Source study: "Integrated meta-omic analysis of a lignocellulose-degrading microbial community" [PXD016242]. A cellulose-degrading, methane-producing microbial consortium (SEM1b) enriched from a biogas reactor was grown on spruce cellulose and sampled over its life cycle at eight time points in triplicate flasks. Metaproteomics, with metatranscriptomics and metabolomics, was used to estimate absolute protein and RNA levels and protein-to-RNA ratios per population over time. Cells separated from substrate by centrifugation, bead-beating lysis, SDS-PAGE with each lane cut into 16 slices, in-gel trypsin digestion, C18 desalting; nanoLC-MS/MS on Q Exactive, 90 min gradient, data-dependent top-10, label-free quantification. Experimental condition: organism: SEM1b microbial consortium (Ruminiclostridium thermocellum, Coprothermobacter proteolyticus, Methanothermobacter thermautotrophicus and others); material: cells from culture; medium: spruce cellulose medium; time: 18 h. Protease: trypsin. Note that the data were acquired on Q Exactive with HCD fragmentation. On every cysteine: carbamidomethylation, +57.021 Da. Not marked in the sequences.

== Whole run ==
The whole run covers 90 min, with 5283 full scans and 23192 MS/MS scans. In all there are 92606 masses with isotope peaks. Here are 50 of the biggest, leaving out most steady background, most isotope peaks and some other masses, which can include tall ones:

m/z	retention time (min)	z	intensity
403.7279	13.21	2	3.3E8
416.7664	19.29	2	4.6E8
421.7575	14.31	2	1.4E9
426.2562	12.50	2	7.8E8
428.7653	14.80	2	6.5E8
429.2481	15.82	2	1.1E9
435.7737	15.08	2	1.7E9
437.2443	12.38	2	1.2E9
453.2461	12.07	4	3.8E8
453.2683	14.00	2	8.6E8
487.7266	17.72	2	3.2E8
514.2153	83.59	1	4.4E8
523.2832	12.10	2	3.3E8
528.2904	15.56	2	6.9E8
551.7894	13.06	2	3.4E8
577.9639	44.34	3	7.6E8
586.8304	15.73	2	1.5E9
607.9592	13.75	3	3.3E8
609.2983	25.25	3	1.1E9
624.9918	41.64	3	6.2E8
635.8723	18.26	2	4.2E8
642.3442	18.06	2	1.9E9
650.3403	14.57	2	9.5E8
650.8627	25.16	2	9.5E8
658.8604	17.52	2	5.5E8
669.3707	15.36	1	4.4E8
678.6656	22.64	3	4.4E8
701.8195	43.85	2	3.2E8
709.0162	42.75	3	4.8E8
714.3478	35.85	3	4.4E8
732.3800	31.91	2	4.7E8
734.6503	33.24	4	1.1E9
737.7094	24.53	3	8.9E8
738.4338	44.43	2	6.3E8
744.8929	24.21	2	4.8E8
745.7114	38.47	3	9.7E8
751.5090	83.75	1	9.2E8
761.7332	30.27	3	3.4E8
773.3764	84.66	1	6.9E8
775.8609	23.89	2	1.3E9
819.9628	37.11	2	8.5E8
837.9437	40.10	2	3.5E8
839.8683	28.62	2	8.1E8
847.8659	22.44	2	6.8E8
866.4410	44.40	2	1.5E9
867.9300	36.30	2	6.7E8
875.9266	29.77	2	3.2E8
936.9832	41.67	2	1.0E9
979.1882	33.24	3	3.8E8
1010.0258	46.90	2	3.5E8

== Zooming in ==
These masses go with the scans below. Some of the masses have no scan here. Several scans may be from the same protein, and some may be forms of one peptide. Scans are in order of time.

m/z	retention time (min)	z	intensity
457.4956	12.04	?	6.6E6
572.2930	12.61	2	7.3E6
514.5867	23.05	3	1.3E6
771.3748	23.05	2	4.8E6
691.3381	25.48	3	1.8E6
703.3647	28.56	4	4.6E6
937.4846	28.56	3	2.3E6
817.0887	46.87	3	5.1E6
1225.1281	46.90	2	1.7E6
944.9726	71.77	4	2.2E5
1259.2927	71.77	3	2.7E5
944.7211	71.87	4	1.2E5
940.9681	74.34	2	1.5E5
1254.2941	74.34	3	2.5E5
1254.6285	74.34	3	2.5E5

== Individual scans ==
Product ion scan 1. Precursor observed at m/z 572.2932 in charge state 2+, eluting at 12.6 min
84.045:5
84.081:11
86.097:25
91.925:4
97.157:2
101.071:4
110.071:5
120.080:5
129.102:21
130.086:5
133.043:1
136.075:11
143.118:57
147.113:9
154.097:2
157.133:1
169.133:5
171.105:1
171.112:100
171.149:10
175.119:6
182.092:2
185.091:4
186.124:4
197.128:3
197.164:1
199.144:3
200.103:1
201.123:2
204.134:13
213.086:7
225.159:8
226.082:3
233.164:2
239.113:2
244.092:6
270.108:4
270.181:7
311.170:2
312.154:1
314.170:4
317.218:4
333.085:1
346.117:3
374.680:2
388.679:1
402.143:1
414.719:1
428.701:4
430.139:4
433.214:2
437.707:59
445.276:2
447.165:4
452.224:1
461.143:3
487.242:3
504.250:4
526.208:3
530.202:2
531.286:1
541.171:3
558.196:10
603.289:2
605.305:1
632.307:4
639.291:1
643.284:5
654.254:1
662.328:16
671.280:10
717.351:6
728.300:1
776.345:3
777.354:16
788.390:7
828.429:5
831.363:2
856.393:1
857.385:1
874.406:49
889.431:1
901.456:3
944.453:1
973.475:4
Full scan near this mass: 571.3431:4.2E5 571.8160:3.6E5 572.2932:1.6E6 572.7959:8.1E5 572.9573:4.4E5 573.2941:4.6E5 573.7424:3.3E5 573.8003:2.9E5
Putative peptide: AVVPDGCQIGK
Match probability: 99%
Peak identities:
m/z 84.045: Q-NH3 immonium
m/z 84.081: K-NH3 immonium
m/z 86.097: L/I immonium
m/z 101.071: Q immonium
m/z 129.102: y1-H2O
m/z 130.086: y1-NH3
m/z 133.043: C(cam) immonium
m/z 143.118: a2
m/z 147.113: y1
m/z 169.133: internal-VP-CO
m/z 171.112: b2
m/z 171.149: internal-VV-CO
m/z 185.091: internal-PD-CO
m/z 186.124: y2-H2O
m/z 197.128: internal-VP
m/z 199.144: internal-VV
m/z 204.134: y2
m/z 213.086: internal-PD
m/z 270.108: internal-PDG
m/z 270.181: b3
m/z 312.154: internal-VPD
m/z 317.218: y3
m/z 333.085: internal-DGC
m/z 346.117: internal-GCQ
m/z 428.701: y8-H2O^2
m/z 430.139: internal-PDGC
m/z 437.707: y8^2
m/z 445.276: y4
m/z 461.143: internal-DGCQ
m/z 487.242: y9^2
m/z 558.196: internal-PDGCQ
m/z 605.305: y5
m/z 662.328: y6
m/z 671.280: internal-PDGCQI
m/z 777.354: y7
m/z 856.393: y8-H2O
m/z 857.385: y8-NH3
m/z 874.406: y8
m/z 973.475: y9

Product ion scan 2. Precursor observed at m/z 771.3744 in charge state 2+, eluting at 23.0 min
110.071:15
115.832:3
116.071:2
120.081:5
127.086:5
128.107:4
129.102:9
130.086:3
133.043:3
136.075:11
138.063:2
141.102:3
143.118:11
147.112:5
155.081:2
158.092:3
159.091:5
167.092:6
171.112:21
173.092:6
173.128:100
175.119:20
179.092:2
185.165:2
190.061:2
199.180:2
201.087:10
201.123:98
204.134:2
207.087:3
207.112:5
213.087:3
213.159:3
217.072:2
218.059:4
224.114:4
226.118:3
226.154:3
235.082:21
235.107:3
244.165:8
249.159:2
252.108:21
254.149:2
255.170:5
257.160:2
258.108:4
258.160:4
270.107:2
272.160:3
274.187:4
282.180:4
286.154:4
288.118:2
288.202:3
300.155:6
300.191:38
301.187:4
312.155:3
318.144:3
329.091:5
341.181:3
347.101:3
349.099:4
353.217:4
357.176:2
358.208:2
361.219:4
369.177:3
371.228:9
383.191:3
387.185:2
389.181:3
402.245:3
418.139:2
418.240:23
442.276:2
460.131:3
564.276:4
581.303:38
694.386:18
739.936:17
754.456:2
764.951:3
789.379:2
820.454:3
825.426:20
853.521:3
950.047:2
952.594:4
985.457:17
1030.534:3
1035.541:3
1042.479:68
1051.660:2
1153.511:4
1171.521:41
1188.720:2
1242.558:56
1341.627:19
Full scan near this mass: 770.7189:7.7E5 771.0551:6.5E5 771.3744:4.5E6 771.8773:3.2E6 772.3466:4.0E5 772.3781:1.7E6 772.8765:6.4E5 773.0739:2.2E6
Putative peptide: SIVAEGCMIYGSVR
Match probability: 99%
Peak identities:
m/z 133.043: C(cam) immonium
m/z 136.075: Y immonium
m/z 143.118: internal-VA-CO
m/z 158.092: y1-NH3
m/z 171.112: internal-VA
m/z 173.092: internal-AE-CO
m/z 173.128: a2
m/z 175.119: y1
m/z 185.165: internal-IV-CO
m/z 201.087: internal-AE
m/z 201.123: b2
m/z 213.159: internal-IV
m/z 218.059: internal-GC
m/z 257.160: y2-NH3
m/z 258.108: internal-AEG
m/z 274.187: y2
m/z 282.180: b3-H2O
m/z 300.155: internal-VAE
m/z 300.191: b3
m/z 329.091: internal-EGC-H2O
m/z 347.101: internal-EGC
m/z 349.099: internal-GCM
m/z 353.217: b4-H2O
m/z 357.176: internal-VAEG
m/z 361.219: y3
m/z 371.228: b4
m/z 418.139: internal-AEGC
m/z 418.240: y4
m/z 564.276: y5-NH3
m/z 581.303: y5
m/z 694.386: y6
m/z 825.426: y7
m/z 985.457: y8
m/z 1042.479: y9
m/z 1153.511: y10-H2O
m/z 1171.521: y10
m/z 1242.558: y11
m/z 1341.627: y12

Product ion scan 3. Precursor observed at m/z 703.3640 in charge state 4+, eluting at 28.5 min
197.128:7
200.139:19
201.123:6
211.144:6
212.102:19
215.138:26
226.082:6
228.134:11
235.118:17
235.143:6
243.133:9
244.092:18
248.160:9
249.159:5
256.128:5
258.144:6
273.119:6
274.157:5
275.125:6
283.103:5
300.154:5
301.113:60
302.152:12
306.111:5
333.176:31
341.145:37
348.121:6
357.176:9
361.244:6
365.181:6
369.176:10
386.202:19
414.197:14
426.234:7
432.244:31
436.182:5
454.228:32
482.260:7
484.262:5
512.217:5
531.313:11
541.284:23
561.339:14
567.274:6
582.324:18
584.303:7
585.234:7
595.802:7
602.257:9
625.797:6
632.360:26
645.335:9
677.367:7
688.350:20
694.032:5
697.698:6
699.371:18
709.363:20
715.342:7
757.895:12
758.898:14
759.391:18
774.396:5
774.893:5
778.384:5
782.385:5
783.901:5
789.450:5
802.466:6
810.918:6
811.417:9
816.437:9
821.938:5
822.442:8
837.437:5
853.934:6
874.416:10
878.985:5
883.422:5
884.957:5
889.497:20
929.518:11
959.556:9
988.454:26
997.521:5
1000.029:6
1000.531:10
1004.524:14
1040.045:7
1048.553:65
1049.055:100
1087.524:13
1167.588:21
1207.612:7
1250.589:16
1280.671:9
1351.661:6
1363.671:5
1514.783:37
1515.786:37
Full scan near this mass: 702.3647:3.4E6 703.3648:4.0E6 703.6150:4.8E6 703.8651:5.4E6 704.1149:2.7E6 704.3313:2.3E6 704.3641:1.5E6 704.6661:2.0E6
Putative peptide: MGIGENIPNELKPHLYDSGITVVGEK
Match probability: 99%
Peak identities:
m/z 228.134: internal-GIG
m/z 258.144: y2-H2O
m/z 274.157: a3
m/z 283.103: internal-GEN-H2O
m/z 300.154: internal-IGE
m/z 301.113: internal-GEN
m/z 302.152: b3
m/z 333.176: y3
m/z 341.145: internal-PNE
m/z 357.176: internal-ENI
m/z 414.197: internal-IGEN
m/z 432.244: y4
m/z 454.228: internal-ENIP
m/z 531.313: y5
m/z 582.324: internal-PNELK
m/z 584.303: y11^2
m/z 585.234: b6-NH3
m/z 602.257: b6
m/z 632.360: y6
m/z 688.350: b13-H2O^2
m/z 699.371: y19^3
m/z 709.363: y13^2
m/z 715.342: b7
m/z 757.895: y14^2
m/z 802.466: y8
m/z 821.938: y15^2
m/z 822.442: y15^2 13C
m/z 889.497: y9
m/z 1000.029: y18^2
m/z 1000.531: y18^2 13C
m/z 1004.524: y10
m/z 1040.045: y19-NH3^2
m/z 1048.553: y19^2
m/z 1049.055: y19^2 13C
m/z 1167.588: y11
m/z 1280.671: y12
m/z 1514.783: y14
m/z 1515.786: y14 13C
Further peaks fit a co-eluting peptide: ELASM[Oxidation]AEIYVNDAFGTAHR [z=3] - b2 243.133, y4 484.262, y5 541.284, y7 759.391, y8 874.416, y9 988.454, y10 1087.524, y11 1250.589, y12 1363.671

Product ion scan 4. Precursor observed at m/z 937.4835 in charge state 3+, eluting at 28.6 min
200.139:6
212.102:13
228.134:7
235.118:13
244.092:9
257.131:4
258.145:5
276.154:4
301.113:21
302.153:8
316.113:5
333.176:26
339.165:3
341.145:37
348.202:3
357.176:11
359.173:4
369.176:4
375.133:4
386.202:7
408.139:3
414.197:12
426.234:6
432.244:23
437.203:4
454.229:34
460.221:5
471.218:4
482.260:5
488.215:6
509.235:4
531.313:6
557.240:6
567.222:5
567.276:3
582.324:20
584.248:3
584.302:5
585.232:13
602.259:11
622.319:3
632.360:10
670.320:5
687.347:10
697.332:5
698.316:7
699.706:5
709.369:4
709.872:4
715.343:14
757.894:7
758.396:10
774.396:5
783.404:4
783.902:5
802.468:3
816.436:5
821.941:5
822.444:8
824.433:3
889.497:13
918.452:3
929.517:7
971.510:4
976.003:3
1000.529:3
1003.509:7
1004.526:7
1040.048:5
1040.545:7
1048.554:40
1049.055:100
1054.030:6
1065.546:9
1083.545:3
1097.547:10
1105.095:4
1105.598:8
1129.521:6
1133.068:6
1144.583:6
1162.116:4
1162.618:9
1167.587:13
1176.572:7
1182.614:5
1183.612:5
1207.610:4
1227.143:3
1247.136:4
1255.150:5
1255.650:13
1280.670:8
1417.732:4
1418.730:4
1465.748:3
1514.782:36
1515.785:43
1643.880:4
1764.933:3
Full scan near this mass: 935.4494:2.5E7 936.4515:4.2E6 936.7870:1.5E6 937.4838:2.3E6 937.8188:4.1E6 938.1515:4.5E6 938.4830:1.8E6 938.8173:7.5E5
The same neutral mass as scan 3, in a different charge state and at about the same time. The peaks in common include that scan's y11, y11^2, y12, y13^2, y14, y14^2, y15^2 and y19^2.
Putative peptide: MGIGENIPNELKPHLYDSGITVVGEK
Match probability: 99%
Peak identities:
m/z 228.134: internal-GIG
m/z 258.145: y2-H2O
m/z 276.154: y2
m/z 301.113: internal-GEN
m/z 302.153: b3
m/z 333.176: y3
m/z 339.165: internal-ENI-H2O
m/z 341.145: internal-PNE
m/z 348.202: internal-PHL
m/z 357.176: internal-ENI
m/z 359.173: b4
m/z 414.197: internal-IGEN
m/z 432.244: y4
m/z 454.229: internal-ENIP
m/z 460.221: a5
m/z 488.215: b5
m/z 531.313: y5
m/z 582.324: internal-PNELK
m/z 584.248: b6-H2O
m/z 584.302: y11^2
m/z 585.232: b6-NH3
m/z 602.259: b6
m/z 632.360: y6
m/z 687.347: a7
m/z 697.332: b7-H2O
m/z 698.316: b7-NH3
m/z 709.369: y13^2
m/z 709.872: y13^2 13C
m/z 715.343: b7
m/z 757.894: y14^2
m/z 758.396: y14^2 13C
m/z 802.468: y8
m/z 821.941: y15^2
m/z 822.444: y15^2 13C
m/z 889.497: y9
m/z 1004.526: y10
m/z 1040.048: y19-NH3^2
m/z 1040.545: y19-NH3^2 13C
m/z 1048.554: y19^2
m/z 1105.095: y20^2
m/z 1105.598: y20^2 13C
m/z 1162.116: y21^2
m/z 1162.618: y21^2 13C
m/z 1167.587: y11
m/z 1255.150: y23^2
m/z 1255.650: y23^2 13C
m/z 1280.670: y12
m/z 1417.732: y13
m/z 1418.730: y13 13C
m/z 1514.782: y14
m/z 1515.785: y14 13C

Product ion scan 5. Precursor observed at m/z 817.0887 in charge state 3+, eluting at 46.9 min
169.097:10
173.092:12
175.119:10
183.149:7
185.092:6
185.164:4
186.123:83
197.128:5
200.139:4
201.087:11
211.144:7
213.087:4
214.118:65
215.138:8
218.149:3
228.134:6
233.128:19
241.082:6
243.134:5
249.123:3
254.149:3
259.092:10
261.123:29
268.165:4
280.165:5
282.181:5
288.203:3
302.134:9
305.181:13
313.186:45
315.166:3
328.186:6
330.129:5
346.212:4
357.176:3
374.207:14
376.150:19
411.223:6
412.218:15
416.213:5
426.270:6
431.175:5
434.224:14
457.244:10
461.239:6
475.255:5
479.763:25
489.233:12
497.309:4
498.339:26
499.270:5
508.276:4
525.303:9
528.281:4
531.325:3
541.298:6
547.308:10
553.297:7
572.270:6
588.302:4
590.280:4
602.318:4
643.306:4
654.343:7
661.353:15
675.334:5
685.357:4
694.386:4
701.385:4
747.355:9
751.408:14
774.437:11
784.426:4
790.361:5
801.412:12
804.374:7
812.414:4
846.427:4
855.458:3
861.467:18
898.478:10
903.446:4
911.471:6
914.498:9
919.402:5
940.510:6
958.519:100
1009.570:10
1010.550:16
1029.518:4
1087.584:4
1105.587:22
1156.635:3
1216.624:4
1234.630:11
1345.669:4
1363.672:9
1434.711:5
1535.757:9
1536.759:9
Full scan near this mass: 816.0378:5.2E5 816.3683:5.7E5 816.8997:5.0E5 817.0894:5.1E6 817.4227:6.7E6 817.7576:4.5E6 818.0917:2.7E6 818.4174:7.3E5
Putative peptide: NVVIDPYITAEEFPSLNIESAK
Match probability: 99%
Peak identities:
m/z 173.092: internal-TA
m/z 185.092: internal-PS
m/z 186.123: a2
m/z 197.128: internal-IT-H2O
m/z 200.139: y2-H2O
m/z 201.087: internal-AE
m/z 213.087: internal-DP
m/z 214.118: b2
m/z 215.138: internal-IT
m/z 218.149: y2
m/z 228.134: internal-LN
m/z 233.128: internal-PY-CO
m/z 241.082: internal-EE-H2O
m/z 243.134: internal-IE
m/z 259.092: internal-EE
m/z 261.123: internal-PY
m/z 302.134: internal-TAE
m/z 305.181: y3
m/z 313.186: b3
m/z 315.166: internal-SLN
m/z 328.186: internal-VID
m/z 330.129: internal-AEE
m/z 357.176: internal-NIE
m/z 374.207: internal-PYI
m/z 376.150: internal-DPY
m/z 412.218: internal-PSLN
m/z 416.213: y4-H2O
m/z 426.270: b4
m/z 431.175: internal-TAEE
m/z 434.224: y4
m/z 475.255: internal-PYIT
m/z 479.763: y9^2
m/z 489.233: internal-IDPY
m/z 525.303: internal-PSLNI
m/z 541.298: b5
m/z 547.308: y5
m/z 553.297: y10^2
m/z 654.343: internal-PSLNIE
m/z 661.353: y6
m/z 675.334: internal-PYITAE
m/z 774.437: y7
m/z 801.412: b7
m/z 861.467: y8
m/z 914.498: b8
m/z 940.510: y9-H2O
m/z 958.519: y9
m/z 1087.584: y10-H2O
m/z 1105.587: y10
m/z 1216.624: y11-H2O
m/z 1234.630: y11
m/z 1345.669: y12-H2O
m/z 1363.672: y12
m/z 1434.711: y13
m/z 1535.757: y14
m/z 1536.759: y14 13C

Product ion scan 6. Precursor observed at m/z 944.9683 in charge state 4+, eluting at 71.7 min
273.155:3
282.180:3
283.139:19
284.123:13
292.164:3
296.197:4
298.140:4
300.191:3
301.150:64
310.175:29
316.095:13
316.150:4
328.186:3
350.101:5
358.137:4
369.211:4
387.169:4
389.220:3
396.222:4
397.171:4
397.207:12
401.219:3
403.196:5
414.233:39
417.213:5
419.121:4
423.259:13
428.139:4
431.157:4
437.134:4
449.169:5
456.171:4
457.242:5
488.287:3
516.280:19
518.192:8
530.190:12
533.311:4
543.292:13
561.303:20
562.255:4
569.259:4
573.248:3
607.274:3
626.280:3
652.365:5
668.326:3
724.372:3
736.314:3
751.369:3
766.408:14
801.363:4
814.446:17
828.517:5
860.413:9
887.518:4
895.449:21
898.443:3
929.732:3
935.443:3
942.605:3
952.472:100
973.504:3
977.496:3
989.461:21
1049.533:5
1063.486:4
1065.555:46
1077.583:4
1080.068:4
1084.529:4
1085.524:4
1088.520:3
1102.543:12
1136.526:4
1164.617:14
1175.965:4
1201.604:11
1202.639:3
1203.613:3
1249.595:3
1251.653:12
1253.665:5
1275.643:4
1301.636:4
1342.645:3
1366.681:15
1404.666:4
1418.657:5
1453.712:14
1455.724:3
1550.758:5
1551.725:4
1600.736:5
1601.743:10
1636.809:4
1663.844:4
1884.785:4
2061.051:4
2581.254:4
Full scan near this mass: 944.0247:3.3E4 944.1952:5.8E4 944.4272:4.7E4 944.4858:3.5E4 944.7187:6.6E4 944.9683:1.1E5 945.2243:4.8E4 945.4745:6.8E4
Putative peptide: NSVLFPGVYVSEGAEIVDSIVM[Oxidation]SDSVIGENTQIYK at M+1
Match probability: 99%
Peak identities:
m/z 273.155: a3
m/z 282.180: internal-SVL-H2O
m/z 283.139: b3-H2O
m/z 284.123: b3-NH3
m/z 292.164: y2-H2O
m/z 298.140: internal-VSE-H2O
m/z 300.191: internal-SVL
m/z 301.150: b3
m/z 310.175: y2
m/z 316.150: internal-VSE
m/z 328.186: internal-IVD
m/z 350.101: internal-M[Oxidation]SD
m/z 396.222: b4-H2O
m/z 397.207: b4-NH3
m/z 401.219: internal-FPGV
m/z 414.233: b4
m/z 417.213: internal-PGVY
m/z 423.259: y3
m/z 437.134: internal-M[Oxidation]SDS
m/z 449.169: internal-VM[Oxidation]SD
m/z 457.242: internal-NTQI
m/z 516.280: internal-PGVYV
m/z 543.292: b5-H2O
m/z 561.303: b5
m/z 652.365: y5
m/z 766.408: y6
m/z 814.446: b8
m/z 895.449: y7
m/z 898.443: y16-NH3^2
m/z 935.443: y8-NH3
m/z 952.472: y8
m/z 1065.555: y9
m/z 1164.617: y10
m/z 1251.653: y11
m/z 1366.681: y12
m/z 1453.712: y13
m/z 1550.758: y29-H2O^2
m/z 1600.736: y14
m/z 1601.743: y14 13C

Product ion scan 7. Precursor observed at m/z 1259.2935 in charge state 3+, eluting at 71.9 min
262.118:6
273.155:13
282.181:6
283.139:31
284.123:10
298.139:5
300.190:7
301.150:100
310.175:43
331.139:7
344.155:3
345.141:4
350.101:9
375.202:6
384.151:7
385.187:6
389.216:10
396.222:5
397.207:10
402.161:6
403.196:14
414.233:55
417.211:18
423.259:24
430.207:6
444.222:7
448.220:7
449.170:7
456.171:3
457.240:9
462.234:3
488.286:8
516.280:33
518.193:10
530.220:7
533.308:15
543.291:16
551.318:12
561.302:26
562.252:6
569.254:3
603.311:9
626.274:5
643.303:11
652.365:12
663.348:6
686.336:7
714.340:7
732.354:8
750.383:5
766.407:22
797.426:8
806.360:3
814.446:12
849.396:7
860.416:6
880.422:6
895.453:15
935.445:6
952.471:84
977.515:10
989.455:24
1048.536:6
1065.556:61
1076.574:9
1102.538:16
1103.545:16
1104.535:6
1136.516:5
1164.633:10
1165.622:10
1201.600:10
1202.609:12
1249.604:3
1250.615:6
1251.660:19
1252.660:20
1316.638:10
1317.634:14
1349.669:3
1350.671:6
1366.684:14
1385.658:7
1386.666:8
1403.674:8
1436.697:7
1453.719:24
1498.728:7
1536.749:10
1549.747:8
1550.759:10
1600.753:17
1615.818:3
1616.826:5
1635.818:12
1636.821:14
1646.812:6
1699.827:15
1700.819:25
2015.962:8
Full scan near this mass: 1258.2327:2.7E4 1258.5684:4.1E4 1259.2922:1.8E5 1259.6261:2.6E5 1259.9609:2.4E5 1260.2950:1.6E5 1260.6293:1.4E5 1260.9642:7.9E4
Putative peptide: NSVLFPGVYVSEGAEIVDSIVM[Oxidation]SDSVIGENTQIYK
Match probability: 99%
Peak identities:
m/z 273.155: a3
m/z 282.181: internal-SVL-H2O
m/z 283.139: b3-H2O
m/z 284.123: b3-NH3
m/z 300.190: internal-SVL
m/z 301.150: b3
m/z 310.175: y2
m/z 344.155: internal-NTQ
m/z 345.141: internal-ENT
m/z 350.101: internal-M[Oxidation]SD
m/z 396.222: b4-H2O
m/z 397.207: b4-NH3
m/z 402.161: internal-GENT
m/z 414.233: b4
m/z 417.211: internal-PGVY
m/z 423.259: y3
m/z 449.170: internal-VM[Oxidation]SD
m/z 457.240: internal-NTQI
m/z 516.280: internal-PGVYV
m/z 533.308: y4-H2O
m/z 543.291: b5-H2O
m/z 551.318: y4
m/z 561.302: b5
m/z 603.311: internal-PGVYVS
m/z 652.365: y5
m/z 766.407: y6
m/z 797.426: b8-NH3
m/z 814.446: b8
m/z 895.453: y7
m/z 935.445: y8-NH3
m/z 952.471: y8
m/z 977.515: b9
m/z 1048.536: y9-NH3
m/z 1065.556: y9
m/z 1076.574: b10
m/z 1164.633: y10
m/z 1251.660: y11
m/z 1252.660: y11 13C
m/z 1349.669: b13
m/z 1366.684: y12
m/z 1403.674: b14-NH3
m/z 1436.697: y13-NH3
m/z 1453.719: y13
m/z 1536.749: y14-CH4SO
m/z 1549.747: b15
m/z 1550.759: y29-H2O^2
m/z 1600.753: y14
m/z 1635.818: y15-CH4SO
m/z 1636.821: y15-CH4SO 13C
m/z 1699.827: y15
m/z 1700.819: y15 13C

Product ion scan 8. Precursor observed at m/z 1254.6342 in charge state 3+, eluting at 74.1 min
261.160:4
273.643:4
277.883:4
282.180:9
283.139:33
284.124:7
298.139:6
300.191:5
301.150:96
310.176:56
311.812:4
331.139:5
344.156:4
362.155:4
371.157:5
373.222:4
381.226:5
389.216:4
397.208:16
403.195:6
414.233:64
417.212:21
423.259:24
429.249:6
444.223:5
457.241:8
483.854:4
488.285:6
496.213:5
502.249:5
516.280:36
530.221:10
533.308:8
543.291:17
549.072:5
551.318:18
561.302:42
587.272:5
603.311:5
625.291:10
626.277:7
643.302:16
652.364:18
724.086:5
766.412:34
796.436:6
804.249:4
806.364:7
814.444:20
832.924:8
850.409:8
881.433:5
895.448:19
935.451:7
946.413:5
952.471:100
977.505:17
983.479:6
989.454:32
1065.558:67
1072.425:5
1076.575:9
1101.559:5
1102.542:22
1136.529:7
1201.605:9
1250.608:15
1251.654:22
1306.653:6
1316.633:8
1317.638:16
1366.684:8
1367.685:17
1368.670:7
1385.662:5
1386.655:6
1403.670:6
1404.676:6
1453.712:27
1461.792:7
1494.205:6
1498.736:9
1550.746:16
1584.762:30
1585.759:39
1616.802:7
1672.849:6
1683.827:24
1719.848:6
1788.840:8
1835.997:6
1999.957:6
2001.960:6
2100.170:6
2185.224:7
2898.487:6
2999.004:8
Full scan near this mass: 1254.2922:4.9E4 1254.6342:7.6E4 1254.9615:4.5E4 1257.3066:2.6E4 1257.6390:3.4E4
Putative peptide: NSVLFPGVYVSEGAEIVDSIVMSDSVIGENTQIYK at M+2
Match probability: 99%
Peak identities:
m/z 261.160: internal-LF
m/z 282.180: internal-SVL-H2O
m/z 283.139: b3-H2O
m/z 284.124: b3-NH3
m/z 300.191: internal-SVL
m/z 301.150: b3
m/z 310.176: y2
m/z 344.156: internal-NTQ
m/z 397.208: b4-NH3
m/z 414.233: b4
m/z 417.212: internal-PGVY
m/z 423.259: y3
m/z 457.241: internal-NTQI
m/z 516.280: internal-PGVYV
m/z 533.308: y4-H2O
m/z 543.291: b5-H2O
m/z 551.318: y4
m/z 561.302: b5
m/z 603.311: internal-PGVYVS
m/z 652.364: y5
m/z 766.412: y6
m/z 796.436: b8-H2O
m/z 814.444: b8
m/z 895.448: y7
m/z 935.451: y8-NH3
m/z 952.471: y8
m/z 977.505: b9
m/z 1065.558: y9
m/z 1076.575: b10
m/z 1251.654: y11
m/z 1366.684: y12
m/z 1367.685: y12 13C
m/z 1403.670: b14-NH3
m/z 1404.676: b14-NH3 13C
m/z 1453.712: y13
m/z 1584.762: y14
m/z 1585.759: y14 13C
m/z 1683.827: y15

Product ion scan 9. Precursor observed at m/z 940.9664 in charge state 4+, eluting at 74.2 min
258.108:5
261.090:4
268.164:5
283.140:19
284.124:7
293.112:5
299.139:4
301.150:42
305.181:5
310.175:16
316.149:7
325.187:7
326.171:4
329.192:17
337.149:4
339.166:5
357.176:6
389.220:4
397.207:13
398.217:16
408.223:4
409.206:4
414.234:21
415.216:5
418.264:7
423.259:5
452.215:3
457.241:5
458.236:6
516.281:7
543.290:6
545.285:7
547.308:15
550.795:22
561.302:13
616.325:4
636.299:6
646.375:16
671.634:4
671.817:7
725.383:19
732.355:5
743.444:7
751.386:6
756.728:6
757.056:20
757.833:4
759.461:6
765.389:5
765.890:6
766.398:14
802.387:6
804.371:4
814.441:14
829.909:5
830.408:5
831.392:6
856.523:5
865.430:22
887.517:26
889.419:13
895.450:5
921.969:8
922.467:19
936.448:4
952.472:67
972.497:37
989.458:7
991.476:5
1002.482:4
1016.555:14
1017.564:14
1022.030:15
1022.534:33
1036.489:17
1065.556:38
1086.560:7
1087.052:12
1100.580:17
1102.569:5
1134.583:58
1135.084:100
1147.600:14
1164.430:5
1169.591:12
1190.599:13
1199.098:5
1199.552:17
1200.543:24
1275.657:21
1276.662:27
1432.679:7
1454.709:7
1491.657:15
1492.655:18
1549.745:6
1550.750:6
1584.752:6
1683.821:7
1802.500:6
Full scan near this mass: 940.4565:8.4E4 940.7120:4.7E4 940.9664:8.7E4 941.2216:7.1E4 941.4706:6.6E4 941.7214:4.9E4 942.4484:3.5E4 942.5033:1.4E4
Putative peptide: NSVLFPGVYVSEGAEIVDSIVMSDSVIGENTQIYK at M+1
Match probability: 90%
Peak identities:
m/z 258.108: internal-EGA
m/z 283.140: b3-H2O
m/z 284.124: b3-NH3
m/z 301.150: b3
m/z 310.175: y2
m/z 316.149: internal-VSE
m/z 397.207: b4-NH3
m/z 414.234: b4
m/z 415.216: internal-IVDS
m/z 423.259: y3
m/z 457.241: internal-NTQI
m/z 516.281: internal-PGVYV
m/z 543.290: b5-H2O
m/z 561.302: b5
m/z 814.441: b8
m/z 895.450: y7
m/z 952.472: y8
m/z 991.476: y18-NH3^2
m/z 1065.556: y9
m/z 1147.600: y10-NH3
m/z 1549.745: b15
m/z 1550.750: b15 13C
m/z 1584.752: y14
m/z 1683.821: y15

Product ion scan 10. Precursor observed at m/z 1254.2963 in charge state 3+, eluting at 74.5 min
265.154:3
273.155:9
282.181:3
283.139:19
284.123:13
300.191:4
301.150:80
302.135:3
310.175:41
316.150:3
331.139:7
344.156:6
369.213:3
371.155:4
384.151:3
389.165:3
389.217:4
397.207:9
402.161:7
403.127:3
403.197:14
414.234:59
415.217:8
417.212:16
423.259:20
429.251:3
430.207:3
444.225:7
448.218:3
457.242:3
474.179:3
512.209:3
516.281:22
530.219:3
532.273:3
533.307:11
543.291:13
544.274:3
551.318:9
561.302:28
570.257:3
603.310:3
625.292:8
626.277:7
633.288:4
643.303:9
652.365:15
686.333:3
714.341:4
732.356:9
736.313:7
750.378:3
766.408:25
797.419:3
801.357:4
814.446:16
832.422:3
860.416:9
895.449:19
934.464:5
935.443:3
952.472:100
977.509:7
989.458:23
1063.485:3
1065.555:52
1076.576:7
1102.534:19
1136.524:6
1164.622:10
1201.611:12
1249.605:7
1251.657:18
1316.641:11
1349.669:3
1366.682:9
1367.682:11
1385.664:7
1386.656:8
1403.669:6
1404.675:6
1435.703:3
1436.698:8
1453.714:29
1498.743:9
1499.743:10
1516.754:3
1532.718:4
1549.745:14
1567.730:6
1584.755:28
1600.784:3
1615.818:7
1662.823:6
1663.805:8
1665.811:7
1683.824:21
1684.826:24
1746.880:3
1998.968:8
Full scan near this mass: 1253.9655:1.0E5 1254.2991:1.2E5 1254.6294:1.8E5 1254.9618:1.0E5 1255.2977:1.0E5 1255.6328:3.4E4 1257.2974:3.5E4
Putative peptide: NSVLFPGVYVSEGAEIVDSIVMSDSVIGENTQIYK at M+1
Match probability: 99%
Peak identities:
m/z 273.155: a3
m/z 282.181: internal-SVL-H2O
m/z 283.139: b3-H2O
m/z 284.123: b3-NH3
m/z 300.191: internal-SVL
m/z 301.150: b3
m/z 302.135: internal-VDS
m/z 310.175: y2
m/z 316.150: internal-VSE
m/z 344.156: internal-NTQ
m/z 389.165: internal-SDSV
m/z 397.207: b4-NH3
m/z 402.161: internal-GENT
m/z 414.234: b4
m/z 415.217: internal-IVDS
m/z 417.212: internal-PGVY
m/z 423.259: y3
m/z 457.242: internal-NTQI
m/z 516.281: internal-PGVYV
m/z 533.307: y4-H2O
m/z 543.291: b5-H2O
m/z 544.274: b5-NH3
m/z 551.318: y4
m/z 561.302: b5
m/z 603.310: internal-PGVYVS
m/z 652.365: y5
m/z 766.408: y6
m/z 797.419: b8-NH3
m/z 814.446: b8
m/z 895.449: y7
m/z 934.464: y8-H2O
m/z 935.443: y8-NH3
m/z 952.472: y8
m/z 977.509: b9
m/z 1065.555: y9
m/z 1076.576: b10
m/z 1164.622: y10
m/z 1251.657: y11
m/z 1349.669: b13
m/z 1366.682: y12
m/z 1367.682: y12 13C
m/z 1403.669: b14-NH3
m/z 1404.675: b14-NH3 13C
m/z 1435.703: y13-H2O
m/z 1436.698: y13-NH3
m/z 1453.714: y13
m/z 1532.718: b15-NH3
m/z 1549.745: b15
m/z 1567.730: y14-NH3
m/z 1584.755: y14
m/z 1662.823: b16
m/z 1665.811: y15-H2O
m/z 1683.824: y15
m/z 1684.826: y15 13C
m/z 1998.968: y18

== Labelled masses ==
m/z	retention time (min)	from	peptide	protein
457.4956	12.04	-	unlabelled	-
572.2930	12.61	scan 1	AVVPDGCQIGK	glgC
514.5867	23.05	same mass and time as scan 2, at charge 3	SIVAEGCMIYGSVR	glgC
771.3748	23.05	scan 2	SIVAEGCMIYGSVR	glgC
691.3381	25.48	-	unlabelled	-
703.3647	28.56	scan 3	MGIGENIPNELKPHLYDSGITVVGEK	glgC
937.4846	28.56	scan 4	MGIGENIPNELKPHLYDSGITVVGEK	glgC
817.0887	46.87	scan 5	NVVIDPYITAEEFPSLNIESAK	glgC
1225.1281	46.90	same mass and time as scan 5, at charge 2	NVVIDPYITAEEFPSLNIESAK	glgC
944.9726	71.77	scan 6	NSVLFPGVYVSEGAEIVDSIVM[Oxidation]SDSVIGENTQIYK at M+1	glgC
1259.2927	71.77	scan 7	NSVLFPGVYVSEGAEIVDSIVM[Oxidation]SDSVIGENTQIYK	glgC
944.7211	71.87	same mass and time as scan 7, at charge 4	NSVLFPGVYVSEGAEIVDSIVM[Oxidation]SDSVIGENTQIYK	glgC
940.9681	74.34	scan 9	NSVLFPGVYVSEGAEIVDSIVMSDSVIGENTQIYK at M+1	glgC
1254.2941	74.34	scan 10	NSVLFPGVYVSEGAEIVDSIVMSDSVIGENTQIYK at M+1	glgC
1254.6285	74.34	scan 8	NSVLFPGVYVSEGAEIVDSIVMSDSVIGENTQIYK at M+2	glgC

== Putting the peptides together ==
- Scans 1, 2, 3, 4, 5, 6, 7, 8, 9 and 10: 5 peptides of Glucose-1-phosphate adenylyltransferase (glgC, A3DK82, Acetivibrio thermocellus). These scans cover residues 296-344 and 359-417 of its 426 residues.